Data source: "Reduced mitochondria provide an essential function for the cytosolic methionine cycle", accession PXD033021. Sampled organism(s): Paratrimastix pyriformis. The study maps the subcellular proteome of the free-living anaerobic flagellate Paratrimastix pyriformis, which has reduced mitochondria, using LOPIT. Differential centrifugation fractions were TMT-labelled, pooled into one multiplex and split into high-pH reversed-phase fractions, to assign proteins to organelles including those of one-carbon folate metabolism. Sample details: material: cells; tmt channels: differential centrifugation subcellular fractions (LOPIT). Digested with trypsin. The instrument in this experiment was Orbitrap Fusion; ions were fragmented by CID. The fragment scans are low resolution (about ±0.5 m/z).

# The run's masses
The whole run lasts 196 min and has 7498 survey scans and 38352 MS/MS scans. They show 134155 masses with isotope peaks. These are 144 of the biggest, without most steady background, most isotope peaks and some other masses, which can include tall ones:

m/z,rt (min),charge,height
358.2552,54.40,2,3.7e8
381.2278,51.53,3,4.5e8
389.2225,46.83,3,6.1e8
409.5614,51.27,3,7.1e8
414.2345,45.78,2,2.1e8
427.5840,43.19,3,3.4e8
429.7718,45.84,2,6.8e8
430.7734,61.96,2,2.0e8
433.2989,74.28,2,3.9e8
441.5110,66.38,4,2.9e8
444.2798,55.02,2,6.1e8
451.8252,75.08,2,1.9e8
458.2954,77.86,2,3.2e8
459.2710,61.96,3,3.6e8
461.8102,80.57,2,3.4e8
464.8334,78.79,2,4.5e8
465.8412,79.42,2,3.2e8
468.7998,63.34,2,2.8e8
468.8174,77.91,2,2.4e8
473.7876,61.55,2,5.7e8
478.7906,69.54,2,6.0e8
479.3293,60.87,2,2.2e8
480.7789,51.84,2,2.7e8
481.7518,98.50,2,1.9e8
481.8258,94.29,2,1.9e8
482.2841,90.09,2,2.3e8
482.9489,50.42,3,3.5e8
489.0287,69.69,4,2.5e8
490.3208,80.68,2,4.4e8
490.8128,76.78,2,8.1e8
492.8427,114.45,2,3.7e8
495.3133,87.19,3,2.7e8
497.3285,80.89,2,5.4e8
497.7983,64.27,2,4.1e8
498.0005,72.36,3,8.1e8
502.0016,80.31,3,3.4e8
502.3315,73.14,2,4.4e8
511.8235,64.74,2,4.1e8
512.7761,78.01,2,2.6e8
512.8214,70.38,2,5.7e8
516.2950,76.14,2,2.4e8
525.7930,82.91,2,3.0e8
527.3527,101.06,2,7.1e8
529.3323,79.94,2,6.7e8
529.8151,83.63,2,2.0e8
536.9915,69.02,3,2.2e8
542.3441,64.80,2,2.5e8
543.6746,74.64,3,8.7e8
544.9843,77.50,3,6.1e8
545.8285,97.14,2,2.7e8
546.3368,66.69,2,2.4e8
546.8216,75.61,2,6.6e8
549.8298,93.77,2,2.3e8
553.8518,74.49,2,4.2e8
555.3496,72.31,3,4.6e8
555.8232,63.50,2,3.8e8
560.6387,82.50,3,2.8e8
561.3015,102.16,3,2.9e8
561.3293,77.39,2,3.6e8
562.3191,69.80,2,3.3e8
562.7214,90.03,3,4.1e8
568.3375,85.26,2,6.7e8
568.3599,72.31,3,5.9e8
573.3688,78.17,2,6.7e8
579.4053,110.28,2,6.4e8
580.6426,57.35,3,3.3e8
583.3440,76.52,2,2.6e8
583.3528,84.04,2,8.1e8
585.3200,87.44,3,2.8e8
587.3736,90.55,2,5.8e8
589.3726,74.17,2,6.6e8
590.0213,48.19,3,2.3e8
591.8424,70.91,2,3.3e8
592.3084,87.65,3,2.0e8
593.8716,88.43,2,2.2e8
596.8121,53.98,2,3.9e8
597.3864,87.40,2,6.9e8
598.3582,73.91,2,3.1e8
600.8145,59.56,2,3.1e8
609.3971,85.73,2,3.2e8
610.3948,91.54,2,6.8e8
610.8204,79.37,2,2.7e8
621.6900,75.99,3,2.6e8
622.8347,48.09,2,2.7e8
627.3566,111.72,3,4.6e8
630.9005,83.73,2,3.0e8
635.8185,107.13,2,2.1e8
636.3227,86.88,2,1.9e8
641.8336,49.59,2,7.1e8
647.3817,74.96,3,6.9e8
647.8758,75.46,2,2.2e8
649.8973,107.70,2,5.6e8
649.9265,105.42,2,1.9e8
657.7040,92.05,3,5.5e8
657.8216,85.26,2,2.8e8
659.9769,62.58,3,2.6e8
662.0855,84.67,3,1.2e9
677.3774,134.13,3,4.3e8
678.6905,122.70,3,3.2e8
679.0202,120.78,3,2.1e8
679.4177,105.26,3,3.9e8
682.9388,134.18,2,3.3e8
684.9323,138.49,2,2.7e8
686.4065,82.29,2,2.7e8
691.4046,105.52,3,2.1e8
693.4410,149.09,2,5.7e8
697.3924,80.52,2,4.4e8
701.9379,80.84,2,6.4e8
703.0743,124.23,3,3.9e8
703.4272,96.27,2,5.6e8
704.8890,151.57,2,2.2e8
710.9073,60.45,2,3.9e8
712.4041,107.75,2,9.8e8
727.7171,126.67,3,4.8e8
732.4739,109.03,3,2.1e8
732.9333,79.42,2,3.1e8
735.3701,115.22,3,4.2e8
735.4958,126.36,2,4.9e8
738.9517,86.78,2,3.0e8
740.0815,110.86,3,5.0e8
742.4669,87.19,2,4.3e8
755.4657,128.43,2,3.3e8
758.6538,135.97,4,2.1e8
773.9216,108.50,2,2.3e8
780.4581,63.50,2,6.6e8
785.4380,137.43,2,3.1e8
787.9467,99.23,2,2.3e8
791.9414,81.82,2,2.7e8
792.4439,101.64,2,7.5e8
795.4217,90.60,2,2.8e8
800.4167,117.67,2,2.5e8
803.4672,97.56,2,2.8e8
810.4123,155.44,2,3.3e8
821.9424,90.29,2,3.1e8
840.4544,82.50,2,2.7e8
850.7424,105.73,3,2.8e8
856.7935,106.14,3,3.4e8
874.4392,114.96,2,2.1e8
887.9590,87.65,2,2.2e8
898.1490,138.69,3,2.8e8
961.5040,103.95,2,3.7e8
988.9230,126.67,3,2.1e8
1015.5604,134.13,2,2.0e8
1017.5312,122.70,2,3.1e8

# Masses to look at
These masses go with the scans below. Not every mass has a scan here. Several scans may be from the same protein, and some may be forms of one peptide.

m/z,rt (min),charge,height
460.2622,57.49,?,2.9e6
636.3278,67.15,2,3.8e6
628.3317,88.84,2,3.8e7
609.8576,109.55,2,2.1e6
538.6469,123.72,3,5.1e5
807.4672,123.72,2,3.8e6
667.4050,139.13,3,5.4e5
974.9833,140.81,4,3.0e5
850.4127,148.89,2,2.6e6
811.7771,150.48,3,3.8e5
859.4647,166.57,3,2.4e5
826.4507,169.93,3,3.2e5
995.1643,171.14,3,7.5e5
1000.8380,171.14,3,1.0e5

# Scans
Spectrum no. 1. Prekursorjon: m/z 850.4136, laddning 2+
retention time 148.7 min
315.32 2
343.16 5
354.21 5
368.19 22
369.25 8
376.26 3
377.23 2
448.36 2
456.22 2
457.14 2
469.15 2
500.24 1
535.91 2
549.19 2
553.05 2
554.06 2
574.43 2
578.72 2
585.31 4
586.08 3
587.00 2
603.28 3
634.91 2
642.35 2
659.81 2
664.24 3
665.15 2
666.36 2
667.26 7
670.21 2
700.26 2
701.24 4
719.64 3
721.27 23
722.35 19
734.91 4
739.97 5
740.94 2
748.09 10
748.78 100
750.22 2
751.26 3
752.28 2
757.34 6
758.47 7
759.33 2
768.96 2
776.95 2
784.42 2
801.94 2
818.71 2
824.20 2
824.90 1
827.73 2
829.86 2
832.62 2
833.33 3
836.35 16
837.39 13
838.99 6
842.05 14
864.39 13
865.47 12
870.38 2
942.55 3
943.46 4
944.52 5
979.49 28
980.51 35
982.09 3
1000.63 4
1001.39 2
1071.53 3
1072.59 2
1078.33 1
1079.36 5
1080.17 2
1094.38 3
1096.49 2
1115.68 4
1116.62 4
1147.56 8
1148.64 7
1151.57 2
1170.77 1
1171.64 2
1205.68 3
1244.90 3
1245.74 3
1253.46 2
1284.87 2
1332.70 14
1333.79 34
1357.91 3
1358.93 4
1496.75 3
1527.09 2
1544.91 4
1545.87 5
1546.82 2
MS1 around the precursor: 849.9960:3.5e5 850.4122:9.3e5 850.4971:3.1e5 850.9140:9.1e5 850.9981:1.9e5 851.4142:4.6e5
Best hit: (+229.16)-AFTDSIDPAGQYW
Confidence in the match: confident, 99%
Source protein: Narbonolide/10-deoxymethynolide synthase PikA1 (PAPYR_8948, A0ABQ8U9J5)
Assignments: 979.49 (b7+), 721.27 (y6+), 368.19 (y2+), 836.35 (y7+), 1332.70 (b11+), 864.39 (b6+), 369.25 (y2+ 13C), 1147.56 (b9+), 1148.64 (b9+ 13C), 751.26 (b5+), 664.24 (b4+), 549.19 (b3+), 752.28 (b5+ 13C)

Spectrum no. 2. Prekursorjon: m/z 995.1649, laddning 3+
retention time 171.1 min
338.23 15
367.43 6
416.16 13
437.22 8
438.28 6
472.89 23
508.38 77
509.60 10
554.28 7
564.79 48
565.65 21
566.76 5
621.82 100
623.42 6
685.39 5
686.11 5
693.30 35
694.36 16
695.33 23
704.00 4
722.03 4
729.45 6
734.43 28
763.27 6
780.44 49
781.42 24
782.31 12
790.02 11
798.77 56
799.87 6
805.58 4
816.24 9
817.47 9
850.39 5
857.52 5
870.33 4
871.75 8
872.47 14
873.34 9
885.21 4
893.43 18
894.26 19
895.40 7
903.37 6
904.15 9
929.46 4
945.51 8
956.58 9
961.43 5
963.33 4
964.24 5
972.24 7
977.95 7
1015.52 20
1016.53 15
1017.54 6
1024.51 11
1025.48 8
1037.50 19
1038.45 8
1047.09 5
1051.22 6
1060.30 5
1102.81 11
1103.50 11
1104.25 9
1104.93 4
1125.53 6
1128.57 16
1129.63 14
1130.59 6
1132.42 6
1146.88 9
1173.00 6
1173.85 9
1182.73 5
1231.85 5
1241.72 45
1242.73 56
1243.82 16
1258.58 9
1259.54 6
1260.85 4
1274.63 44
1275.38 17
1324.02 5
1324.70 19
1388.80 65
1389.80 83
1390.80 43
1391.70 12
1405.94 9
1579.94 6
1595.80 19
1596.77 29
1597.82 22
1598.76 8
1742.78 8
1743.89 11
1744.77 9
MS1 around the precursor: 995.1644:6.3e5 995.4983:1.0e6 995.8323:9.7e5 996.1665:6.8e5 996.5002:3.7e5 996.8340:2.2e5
Best hit: (+229.16)-ETC(+57.02)NPLALLFPEDETMLSANAVYR
Confidence in the match: confident, 98%
Source protein: Narbonolide/10-deoxymethynolide synthase PikA1 (PAPYR_8948, A0ABQ8U9J5)
Assignments: 508.38 (y4+), 1388.80 (b10+), 798.77 (y14++), 780.44 (y7+), 564.79 (b8++), 1241.72 (b9+), 693.30 (y6+), 734.43 (b4+), 781.42 (y7+ 13C), 472.89 (b6++), 1015.52 (b7+), 1595.80 (y14+), 893.43 (y8+), 694.36 (y6+ 13C), 1128.57 (b8+), 1016.53 (b7+ 13C), 338.23 (y2+), 1024.51 (y9+), 1102.81 (b17++), 1173.85 (y21-H2O++), 437.22 (y3+), 871.75 (y15++), 1742.78 (y15+), 1025.48 (y9+ 13C), 1182.73 (y21++), 685.39 (y12++)

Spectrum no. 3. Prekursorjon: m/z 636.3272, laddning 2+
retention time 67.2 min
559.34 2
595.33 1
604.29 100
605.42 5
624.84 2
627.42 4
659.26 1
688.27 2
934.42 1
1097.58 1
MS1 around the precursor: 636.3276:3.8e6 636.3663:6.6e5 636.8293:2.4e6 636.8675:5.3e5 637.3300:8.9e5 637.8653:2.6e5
Best hit: (+229.16)-SLEEM(+15.99)VYR
Confidence in the match: probable, 90%
Source protein: Narbonolide/10-deoxymethynolide synthase PikA1 (PAPYR_8948, A0ABQ8U9J5)
Assignments: 627.42 (prec-H2O++), 688.27 (b4+), 559.34 (b3+), 1097.58 (b7+), 934.42 (b6+)

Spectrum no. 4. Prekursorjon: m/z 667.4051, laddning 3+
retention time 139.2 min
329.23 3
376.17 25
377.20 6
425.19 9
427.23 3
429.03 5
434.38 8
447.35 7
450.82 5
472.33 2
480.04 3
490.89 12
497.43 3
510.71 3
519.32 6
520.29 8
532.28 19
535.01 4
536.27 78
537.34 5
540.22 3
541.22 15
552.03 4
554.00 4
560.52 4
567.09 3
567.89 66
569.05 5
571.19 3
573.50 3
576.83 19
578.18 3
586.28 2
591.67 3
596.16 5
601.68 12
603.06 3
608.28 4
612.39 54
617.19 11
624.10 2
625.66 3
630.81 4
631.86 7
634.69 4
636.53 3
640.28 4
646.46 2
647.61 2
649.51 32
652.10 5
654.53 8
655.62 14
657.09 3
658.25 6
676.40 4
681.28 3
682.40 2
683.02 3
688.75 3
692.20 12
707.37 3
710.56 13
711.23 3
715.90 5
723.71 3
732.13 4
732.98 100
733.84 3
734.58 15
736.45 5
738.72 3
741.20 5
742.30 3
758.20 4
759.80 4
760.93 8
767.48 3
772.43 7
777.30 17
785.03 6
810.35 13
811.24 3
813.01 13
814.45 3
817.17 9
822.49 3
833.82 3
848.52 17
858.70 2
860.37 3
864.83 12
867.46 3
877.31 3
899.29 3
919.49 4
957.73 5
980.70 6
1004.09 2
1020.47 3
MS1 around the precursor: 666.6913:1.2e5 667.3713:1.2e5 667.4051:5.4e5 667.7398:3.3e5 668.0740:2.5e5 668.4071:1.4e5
Best hit: (+229.16)-VPAVGTLLTAAQLC(+57.02)K(+229.16)
Confidence in the match: confident, 99%
Source protein: Narbonolide/10-deoxymethynolide synthase PikA1 (PAPYR_8948, A0ABQ8U9J5)
Assignments: 732.98 (b13++), 536.27 (y2+), 612.39 (b11++), 649.51 (y3+), 376.17 (y1+), 576.83 (b10++), 532.28 (b9-H2O++), 777.30 (y4+), 848.52 (y5+), 541.22 (b9++), 813.01 (b14++), 490.89 (b8++), 425.19 (b7-H2O++ or y5++), 980.70 (b8+), 377.20 (y1+ 13C), 537.34 (y2+ 13C), 919.49 (y6+), 1020.47 (y7+), 497.43 (b3+), 867.46 (b7+), 329.23 (b1+)

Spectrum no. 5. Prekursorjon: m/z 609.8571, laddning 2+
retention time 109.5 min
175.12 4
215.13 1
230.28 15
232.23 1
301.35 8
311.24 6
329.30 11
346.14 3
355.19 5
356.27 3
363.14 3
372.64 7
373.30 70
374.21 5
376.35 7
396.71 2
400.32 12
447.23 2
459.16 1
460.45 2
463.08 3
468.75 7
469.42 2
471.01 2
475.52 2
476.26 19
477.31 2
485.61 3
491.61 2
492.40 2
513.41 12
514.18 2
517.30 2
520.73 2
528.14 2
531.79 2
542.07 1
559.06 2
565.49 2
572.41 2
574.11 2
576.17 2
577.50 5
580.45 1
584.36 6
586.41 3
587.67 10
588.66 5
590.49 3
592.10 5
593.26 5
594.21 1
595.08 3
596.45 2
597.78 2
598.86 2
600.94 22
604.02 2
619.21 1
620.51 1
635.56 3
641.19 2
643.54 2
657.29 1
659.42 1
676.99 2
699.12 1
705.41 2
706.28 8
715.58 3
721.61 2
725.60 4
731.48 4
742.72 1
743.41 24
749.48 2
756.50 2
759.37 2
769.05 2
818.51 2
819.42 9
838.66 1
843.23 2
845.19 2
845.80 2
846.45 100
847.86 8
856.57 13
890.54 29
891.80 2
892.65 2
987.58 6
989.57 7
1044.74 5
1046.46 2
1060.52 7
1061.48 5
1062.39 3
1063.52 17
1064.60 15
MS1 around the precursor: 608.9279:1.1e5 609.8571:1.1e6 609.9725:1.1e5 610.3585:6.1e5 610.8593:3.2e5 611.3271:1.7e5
Best hit: (+229.16)-VALTELMGR
Confidence in the match: confident, 99%
Source protein: Narbonolide/10-deoxymethynolide synthase PikA1 (PAPYR_8948, A0ABQ8U9J5)
Assignments: 890.54 (y8+), 743.41 (b5+), 600.94 (prec-H2O++), 476.26 (y4+), 856.57 (b6+), 513.41 (b3+), 400.32 (b2+), 329.30 (b1+), 819.42 (y7+), 706.28 (y6+), 301.35 (a1+), 987.58 (b7+), 1044.74 (b8+), 175.12 (y1+), 346.14 (y3-NH3+), 363.14 (y3+), 586.41 (a4+), 596.45 (b4-H2O+), 477.31 (y4+ 13C)

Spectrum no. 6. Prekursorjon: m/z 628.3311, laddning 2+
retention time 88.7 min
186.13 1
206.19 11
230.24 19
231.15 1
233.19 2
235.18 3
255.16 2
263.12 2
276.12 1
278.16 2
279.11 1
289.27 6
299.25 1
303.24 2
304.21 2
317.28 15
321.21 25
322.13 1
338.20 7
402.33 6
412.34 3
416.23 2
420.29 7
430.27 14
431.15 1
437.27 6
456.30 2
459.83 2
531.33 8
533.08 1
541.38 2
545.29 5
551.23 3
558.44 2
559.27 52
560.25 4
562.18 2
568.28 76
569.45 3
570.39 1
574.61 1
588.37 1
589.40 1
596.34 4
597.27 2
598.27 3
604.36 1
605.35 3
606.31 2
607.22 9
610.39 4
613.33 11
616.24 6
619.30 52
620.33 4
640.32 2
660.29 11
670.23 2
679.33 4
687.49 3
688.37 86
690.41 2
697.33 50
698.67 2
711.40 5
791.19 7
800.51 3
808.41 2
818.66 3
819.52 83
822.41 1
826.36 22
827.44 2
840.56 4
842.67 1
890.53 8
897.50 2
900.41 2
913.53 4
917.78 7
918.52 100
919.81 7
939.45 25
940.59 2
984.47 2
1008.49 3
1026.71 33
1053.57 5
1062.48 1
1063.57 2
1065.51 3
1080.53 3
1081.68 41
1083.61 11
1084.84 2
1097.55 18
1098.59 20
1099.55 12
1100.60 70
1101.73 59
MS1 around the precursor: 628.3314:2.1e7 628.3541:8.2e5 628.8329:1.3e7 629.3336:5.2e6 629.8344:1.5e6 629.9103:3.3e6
Relative to scan 3, the neutral mass is about 15.99 Da lighter. Recurring here: that scan's b3+ and b4+. Moved by the same mass: scan 3's b6+ to 918.52, b7+ to 1081.68.
Best hit: (+229.16)-SLEEMVYR
Confidence in the match: confident, 99%
Source protein: Narbonolide/10-deoxymethynolide synthase PikA1 (PAPYR_8948, A0ABQ8U9J5)
Assignments: 918.52 (b6+), 688.37 (b4+), 819.52 (b5+), 568.28 (y4+), 559.27 (b3+), 619.30 (prec-H2O++), 697.33 (y5+), 1081.68 (b7+), 939.45 (y7+), 321.21 (y2-NH3+), 826.36 (y6+), 317.28 (b1+), 430.27 (b2+), 660.29 (a4+), 531.33 (a3+), 420.29 (y3-NH3+), 338.20 (y2+), 289.27 (a1+), 437.27 (y3+), 402.33 (a2+), 1053.57 (a7+), 560.25 (b3+ 13C), 679.33 (y5-H2O+), 569.45 (y4+ 13C), 412.34 (b2-H2O+), 551.23 (y4-NH3+), 900.41 (b6-H2O+), 808.41 (y6-H2O+), 940.59 (y7+ 13C), 827.44 (y6+ 13C), 431.15 (b2+ 13C)

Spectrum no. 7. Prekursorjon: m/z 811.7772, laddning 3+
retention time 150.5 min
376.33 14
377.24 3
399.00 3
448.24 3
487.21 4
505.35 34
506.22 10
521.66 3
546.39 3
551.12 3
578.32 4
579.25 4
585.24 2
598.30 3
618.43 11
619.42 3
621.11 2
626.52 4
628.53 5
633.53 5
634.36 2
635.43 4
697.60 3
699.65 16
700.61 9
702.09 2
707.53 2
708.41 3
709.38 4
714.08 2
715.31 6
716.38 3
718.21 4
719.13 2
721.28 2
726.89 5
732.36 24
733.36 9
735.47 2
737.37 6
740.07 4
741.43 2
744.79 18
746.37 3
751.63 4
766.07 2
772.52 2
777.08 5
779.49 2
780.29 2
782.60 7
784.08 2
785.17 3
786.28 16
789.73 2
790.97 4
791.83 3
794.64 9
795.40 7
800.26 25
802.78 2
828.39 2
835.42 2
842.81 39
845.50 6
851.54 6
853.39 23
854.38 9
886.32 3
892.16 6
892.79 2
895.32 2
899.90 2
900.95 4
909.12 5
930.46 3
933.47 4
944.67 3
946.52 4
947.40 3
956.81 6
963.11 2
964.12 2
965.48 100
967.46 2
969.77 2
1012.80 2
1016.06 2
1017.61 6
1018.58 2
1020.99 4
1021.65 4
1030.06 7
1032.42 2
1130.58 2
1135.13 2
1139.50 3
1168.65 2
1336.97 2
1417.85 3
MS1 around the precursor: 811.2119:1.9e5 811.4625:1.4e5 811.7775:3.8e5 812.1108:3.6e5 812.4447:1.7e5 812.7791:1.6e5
Best hit: (+229.16)-FAEYLPAM(+15.99)TFATLNIEK(+229.16)
Confidence in the match: confident, 99%
Source protein: Narbonolide/10-deoxymethynolide synthase PikA1 (PAPYR_8948, A0ABQ8U9J5)
Assignments: 965.48 (b15++), 842.81 (b13-H2O++), 505.35 (y2+), 732.36 (y4+), 853.39 (b5+), 744.79 (b11++), 786.28 (b12-H2O++ or b12-NH3++), 376.33 (y1+), 618.43 (y3+), 506.22 (y2+ 13C), 733.36 (y4+ 13C), 794.64 (b12++), 854.38 (b5+ 13C), 845.50 (y5+), 1017.61 (y7+), 1021.65 (b7+), 790.97 (y12++), 946.52 (y6+), 448.24 (b2+), 619.42 (y3+ 13C), 835.42 (b5-H2O+), 1168.65 (b8+), 1018.58 (y7+ 13C)

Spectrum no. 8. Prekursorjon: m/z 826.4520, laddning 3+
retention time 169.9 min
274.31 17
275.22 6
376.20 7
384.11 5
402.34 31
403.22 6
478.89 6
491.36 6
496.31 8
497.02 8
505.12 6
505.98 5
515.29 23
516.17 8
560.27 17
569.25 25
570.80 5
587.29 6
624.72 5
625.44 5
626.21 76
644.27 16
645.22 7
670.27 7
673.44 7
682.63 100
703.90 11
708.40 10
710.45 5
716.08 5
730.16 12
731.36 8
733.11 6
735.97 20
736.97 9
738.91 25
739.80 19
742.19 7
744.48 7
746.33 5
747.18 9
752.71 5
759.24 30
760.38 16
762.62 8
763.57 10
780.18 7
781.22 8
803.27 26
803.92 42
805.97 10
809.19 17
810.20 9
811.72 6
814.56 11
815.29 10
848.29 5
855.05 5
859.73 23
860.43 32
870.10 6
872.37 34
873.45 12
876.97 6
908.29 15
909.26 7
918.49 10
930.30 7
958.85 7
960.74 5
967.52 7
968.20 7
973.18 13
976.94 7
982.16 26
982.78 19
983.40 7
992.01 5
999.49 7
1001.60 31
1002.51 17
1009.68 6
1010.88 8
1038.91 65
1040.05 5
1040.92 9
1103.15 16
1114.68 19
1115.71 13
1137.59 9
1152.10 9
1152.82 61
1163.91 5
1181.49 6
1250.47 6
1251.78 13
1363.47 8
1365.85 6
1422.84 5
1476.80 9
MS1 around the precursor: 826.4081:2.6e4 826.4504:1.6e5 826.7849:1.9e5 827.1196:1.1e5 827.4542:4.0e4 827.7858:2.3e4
Best hit: (+229.16)-VYDETATQLLLEIDELQVR
Confidence in the match: confident, 99%
Source protein: Narbonolide/10-deoxymethynolide synthase PikA1 (PAPYR_8948, A0ABQ8U9J5)
Assignments: 682.63 (b10++), 626.21 (b9++), 1038.91 (b16++), 803.92 (b12++), 872.37 (y7+), 860.43 (b13++), 402.34 (y3+), 1001.60 (y8+), 759.24 (y6+), 982.16 (b15++), 738.91 (b11++), 515.29 (y4+), 1114.68 (y9+), 1002.51 (y8+ 13C), 274.31 (y2+), 644.27 (y5+), 760.38 (y6+ 13C), 908.29 (b6+ or b14-H2O++), 973.18 (b15-H2O++), 1115.71 (y9+ 13C), 730.16 (b11-H2O++), 873.45 (y7+ 13C), 708.40 (a4+), 1152.10 (b18++), 1476.80 (b11+), 1137.59 (b8+), 516.17 (y4+ 13C), 645.22 (y5+ 13C), 1009.68 (b7+), 403.22 (y3+ 13C)

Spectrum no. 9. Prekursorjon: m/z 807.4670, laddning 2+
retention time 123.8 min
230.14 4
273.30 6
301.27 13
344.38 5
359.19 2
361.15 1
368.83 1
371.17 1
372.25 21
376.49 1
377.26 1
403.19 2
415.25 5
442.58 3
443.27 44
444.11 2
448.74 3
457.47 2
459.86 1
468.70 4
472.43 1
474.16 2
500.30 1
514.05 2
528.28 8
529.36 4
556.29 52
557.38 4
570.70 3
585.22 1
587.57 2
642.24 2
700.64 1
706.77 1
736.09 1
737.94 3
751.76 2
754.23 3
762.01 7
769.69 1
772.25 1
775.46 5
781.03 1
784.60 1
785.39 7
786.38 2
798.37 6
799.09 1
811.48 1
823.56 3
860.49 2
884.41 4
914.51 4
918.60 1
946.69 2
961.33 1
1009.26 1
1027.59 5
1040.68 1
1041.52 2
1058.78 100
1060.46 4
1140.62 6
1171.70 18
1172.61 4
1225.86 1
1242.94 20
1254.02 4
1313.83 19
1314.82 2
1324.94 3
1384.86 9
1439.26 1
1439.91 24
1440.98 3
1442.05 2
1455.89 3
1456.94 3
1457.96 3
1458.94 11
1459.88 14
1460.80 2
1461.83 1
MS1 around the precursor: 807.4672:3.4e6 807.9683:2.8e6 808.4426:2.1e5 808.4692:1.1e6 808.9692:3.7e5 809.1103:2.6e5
Best hit: (+229.16)-AAALPTC(+57.02)LLLADR
Confidence in the match: confident, 99%
Source protein: Narbonolide/10-deoxymethynolide synthase PikA1 (PAPYR_8948, A0ABQ8U9J5)
Assignments: 1058.78 (y9+), 556.29 (b4+), 443.27 (b3+), 1439.91 (b12+), 372.25 (b2+), 1242.94 (y11+), 1313.83 (y12+), 1171.70 (y10+), 301.27 (b1+), 528.28 (a4+), 1140.62 (b9+), 415.25 (a3+), 344.38 (a2+), 1027.59 (b8+), 914.51 (b7+), 557.38 (b4+ 13C), 1172.61 (y10+ 13C), 1324.94 (b11+), 1440.98 (b12+ 13C), 474.16 (y4+), 1041.52 (y9-NH3+), 1314.82 (y12+ 13C), 860.49 (y7+), 444.11 (b3+ 13C)

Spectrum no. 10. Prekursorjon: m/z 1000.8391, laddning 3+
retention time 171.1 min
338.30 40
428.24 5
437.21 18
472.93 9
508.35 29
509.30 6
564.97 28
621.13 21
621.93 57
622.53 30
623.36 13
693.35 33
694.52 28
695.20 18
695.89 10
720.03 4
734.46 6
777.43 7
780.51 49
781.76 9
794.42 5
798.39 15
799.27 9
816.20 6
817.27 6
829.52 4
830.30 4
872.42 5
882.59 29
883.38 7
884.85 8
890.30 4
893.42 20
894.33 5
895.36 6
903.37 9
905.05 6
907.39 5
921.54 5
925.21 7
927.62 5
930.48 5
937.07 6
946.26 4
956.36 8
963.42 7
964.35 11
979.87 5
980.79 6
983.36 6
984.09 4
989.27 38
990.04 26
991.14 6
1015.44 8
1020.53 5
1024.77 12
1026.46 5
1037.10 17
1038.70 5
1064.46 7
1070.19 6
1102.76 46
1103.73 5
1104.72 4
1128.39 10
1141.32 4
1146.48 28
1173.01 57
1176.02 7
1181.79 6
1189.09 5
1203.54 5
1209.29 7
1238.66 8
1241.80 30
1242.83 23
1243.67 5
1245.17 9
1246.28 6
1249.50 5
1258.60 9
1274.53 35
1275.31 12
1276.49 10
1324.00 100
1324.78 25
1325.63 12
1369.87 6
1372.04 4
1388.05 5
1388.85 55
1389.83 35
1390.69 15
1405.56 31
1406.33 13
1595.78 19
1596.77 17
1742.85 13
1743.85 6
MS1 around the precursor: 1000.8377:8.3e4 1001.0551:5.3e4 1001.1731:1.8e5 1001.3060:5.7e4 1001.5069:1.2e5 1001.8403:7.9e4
Best hit: (+229.16)-ETC(+57.02)NPLALLFPEDETM(+15.99)LSANAVYR as its M+1 isotope
Confidence in the match: probable, 90%
Source protein: Narbonolide/10-deoxymethynolide synthase PikA1 (PAPYR_8948, A0ABQ8U9J5)
Assignments: 1388.85 (b10+), 780.51 (y7+), 338.30 (y2+), 1389.83 (b10+ 13C), 693.35 (y12++ or y6+), 622.53 (y5+), 1241.80 (b9+), 508.35 (y4+), 564.97 (b8++), 1242.83 (b9+ 13C), 437.21 (y3+), 695.20 (b10++), 623.36 (y5+ 13C), 472.93 (b6++), 509.30 (y4+ 13C), 734.46 (b4+), 980.79 (b15++), 984.09 (y17-H2O++)

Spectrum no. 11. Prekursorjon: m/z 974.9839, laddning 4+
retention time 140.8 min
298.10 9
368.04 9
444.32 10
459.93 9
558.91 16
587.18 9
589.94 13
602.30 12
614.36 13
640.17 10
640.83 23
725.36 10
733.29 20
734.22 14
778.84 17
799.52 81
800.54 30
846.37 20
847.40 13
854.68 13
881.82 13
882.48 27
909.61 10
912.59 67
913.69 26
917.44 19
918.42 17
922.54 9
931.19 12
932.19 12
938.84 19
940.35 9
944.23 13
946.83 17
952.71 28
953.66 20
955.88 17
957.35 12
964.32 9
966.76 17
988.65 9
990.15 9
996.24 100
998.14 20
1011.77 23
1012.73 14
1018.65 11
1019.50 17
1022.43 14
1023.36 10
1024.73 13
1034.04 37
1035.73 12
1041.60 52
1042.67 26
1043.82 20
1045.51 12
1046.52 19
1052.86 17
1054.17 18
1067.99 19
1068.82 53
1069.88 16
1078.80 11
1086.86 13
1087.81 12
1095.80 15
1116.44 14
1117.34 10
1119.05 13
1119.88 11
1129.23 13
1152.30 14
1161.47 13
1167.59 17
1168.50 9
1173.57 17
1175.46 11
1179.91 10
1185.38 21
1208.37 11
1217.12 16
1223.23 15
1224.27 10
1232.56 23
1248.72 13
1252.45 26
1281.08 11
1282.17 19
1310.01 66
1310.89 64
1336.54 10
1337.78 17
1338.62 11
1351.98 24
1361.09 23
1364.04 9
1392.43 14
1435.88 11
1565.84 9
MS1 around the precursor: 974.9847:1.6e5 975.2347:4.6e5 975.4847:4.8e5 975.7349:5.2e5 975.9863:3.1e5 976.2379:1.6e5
Best hit: (+229.16)-WGEMLAQAGYVEC(+57.02)HC(+57.02)LPSLADTHEIGQAVVVAR
Confidence in the match: confident, 99%
Source protein: Narbonolide/10-deoxymethynolide synthase PikA1 (PAPYR_8948, A0ABQ8U9J5)
Assignments: 996.24 (b24+++), 799.52 (y8+), 912.59 (y9+), 1310.01 (b21++), 1041.60 (y10+), 800.54 (y8+ 13C), 913.69 (y9+ 13C), 1042.67 (y10+ 13C), 733.29 (b4+), 846.37 (b5+), 917.44 (b6+), 1067.99 (b16++), 1173.57 (b9+), 1116.44 (b17++ or b8+), 847.40 (b5+ 13C), 589.94 (y11++), 614.36 (y6+), 1045.51 (b7+), 602.30 (b3+), 1281.08 (y23++), 1018.65 (y19++), 444.32 (y4+)

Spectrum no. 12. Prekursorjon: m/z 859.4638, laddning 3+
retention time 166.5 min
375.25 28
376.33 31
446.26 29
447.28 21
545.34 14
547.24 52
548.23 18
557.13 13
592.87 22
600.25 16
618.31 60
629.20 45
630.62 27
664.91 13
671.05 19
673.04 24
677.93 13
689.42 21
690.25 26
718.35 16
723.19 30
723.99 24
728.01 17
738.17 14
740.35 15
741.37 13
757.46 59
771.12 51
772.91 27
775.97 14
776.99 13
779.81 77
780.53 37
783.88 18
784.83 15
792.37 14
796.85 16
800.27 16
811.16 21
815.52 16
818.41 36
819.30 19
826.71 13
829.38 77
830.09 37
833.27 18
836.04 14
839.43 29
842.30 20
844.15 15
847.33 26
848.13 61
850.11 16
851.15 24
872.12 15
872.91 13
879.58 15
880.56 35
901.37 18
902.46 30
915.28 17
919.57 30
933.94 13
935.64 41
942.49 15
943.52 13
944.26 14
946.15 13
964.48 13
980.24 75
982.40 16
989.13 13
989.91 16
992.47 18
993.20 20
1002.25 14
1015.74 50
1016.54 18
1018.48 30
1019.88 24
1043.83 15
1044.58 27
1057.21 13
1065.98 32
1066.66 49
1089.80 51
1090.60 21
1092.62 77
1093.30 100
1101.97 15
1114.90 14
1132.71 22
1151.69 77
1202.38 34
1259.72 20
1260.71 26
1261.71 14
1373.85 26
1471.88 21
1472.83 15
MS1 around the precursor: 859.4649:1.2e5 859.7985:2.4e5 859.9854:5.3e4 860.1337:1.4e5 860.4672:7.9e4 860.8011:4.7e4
Best hit: (+229.16)-EEGLLTATSAGWLVTEAATAVTR
Confidence in the match: confident, 99%
Source protein: Narbonolide/10-deoxymethynolide synthase PikA1 (PAPYR_8948, A0ABQ8U9J5)
Assignments: 1092.62 (b20-H2O++), 779.81 (b13++), 829.38 (b14++), 980.24 (b17++), 618.31 (y6+), 547.24 (y5+), 771.12 (b13-H2O++ or b5+), 1015.74 (b18++), 935.64 (b16-H2O++), 818.41 (y8+), 1065.98 (b19++), 919.57 (y9+), 723.19 (y14++ or b12++), 1018.48 (y10+), 446.26 (y4+), 375.25 (y3+), 630.62 (b11++), 1044.58 (b8+), 689.42 (y7+), 1259.72 (b11+), 819.30 (y8+ 13C), 548.23 (y5+ 13C), 600.25 (y6-H2O+), 545.34 (b3+)

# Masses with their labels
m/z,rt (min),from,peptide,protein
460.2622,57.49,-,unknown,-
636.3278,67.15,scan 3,(+229.16)-SLEEM(+15.99)VYR,Narbonolide/10-deoxymethynolide synthase PikA1 (A0ABQ8U9J5)
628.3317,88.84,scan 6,(+229.16)-SLEEMVYR,Narbonolide/10-deoxymethynolide synthase PikA1 (A0ABQ8U9J5)
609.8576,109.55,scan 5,(+229.16)-VALTELMGR,Narbonolide/10-deoxymethynolide synthase PikA1 (A0ABQ8U9J5)
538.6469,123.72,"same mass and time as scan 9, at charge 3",(+229.16)-AAALPTC(+57.02)LLLADR,Narbonolide/10-deoxymethynolide synthase PikA1 (A0ABQ8U9J5)
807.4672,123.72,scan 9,(+229.16)-AAALPTC(+57.02)LLLADR,Narbonolide/10-deoxymethynolide synthase PikA1 (A0ABQ8U9J5)
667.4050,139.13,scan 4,(+229.16)-VPAVGTLLTAAQLC(+57.02)K(+229.16),Narbonolide/10-deoxymethynolide synthase PikA1 (A0ABQ8U9J5)
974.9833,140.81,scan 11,(+229.16)-WGEMLAQAGYVEC(+57.02)HC(+57.02)LPSLADTHEIGQAVVVAR,Narbonolide/10-deoxymethynolide synthase PikA1 (A0ABQ8U9J5)
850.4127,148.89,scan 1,(+229.16)-AFTDSIDPAGQYW,Narbonolide/10-deoxymethynolide synthase PikA1 (A0ABQ8U9J5)
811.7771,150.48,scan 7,(+229.16)-FAEYLPAM(+15.99)TFATLNIEK(+229.16),Narbonolide/10-deoxymethynolide synthase PikA1 (A0ABQ8U9J5)
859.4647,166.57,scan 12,(+229.16)-EEGLLTATSAGWLVTEAATAVTR,Narbonolide/10-deoxymethynolide synthase PikA1 (A0ABQ8U9J5)
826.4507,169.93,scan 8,(+229.16)-VYDETATQLLLEIDELQVR,Narbonolide/10-deoxymethynolide synthase PikA1 (A0ABQ8U9J5)
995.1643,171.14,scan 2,(+229.16)-ETC(+57.02)NPLALLFPEDETMLSANAVYR,Narbonolide/10-deoxymethynolide synthase PikA1 (A0ABQ8U9J5)
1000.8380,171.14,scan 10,(+229.16)-ETC(+57.02)NPLALLFPEDETM(+15.99)LSANAVYR as its M+1 isotope,Narbonolide/10-deoxymethynolide synthase PikA1 (A0ABQ8U9J5)

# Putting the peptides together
- Scans 1, 2, 3, 4, 5, 6, 7, 8, 9, 10, 11 and 12: 10 peptides of Narbonolide/10-deoxymethynolide synthase PikA1 (PAPYR_8948, A0ABQ8U9J5). These scans cover residues 4001-4013, 4034-4052, 4077-4084, 4142-4165, 4187-4209, 4246-4269, 4347-4363, 4449-4481 and 4508-4520 of its 17079 residues.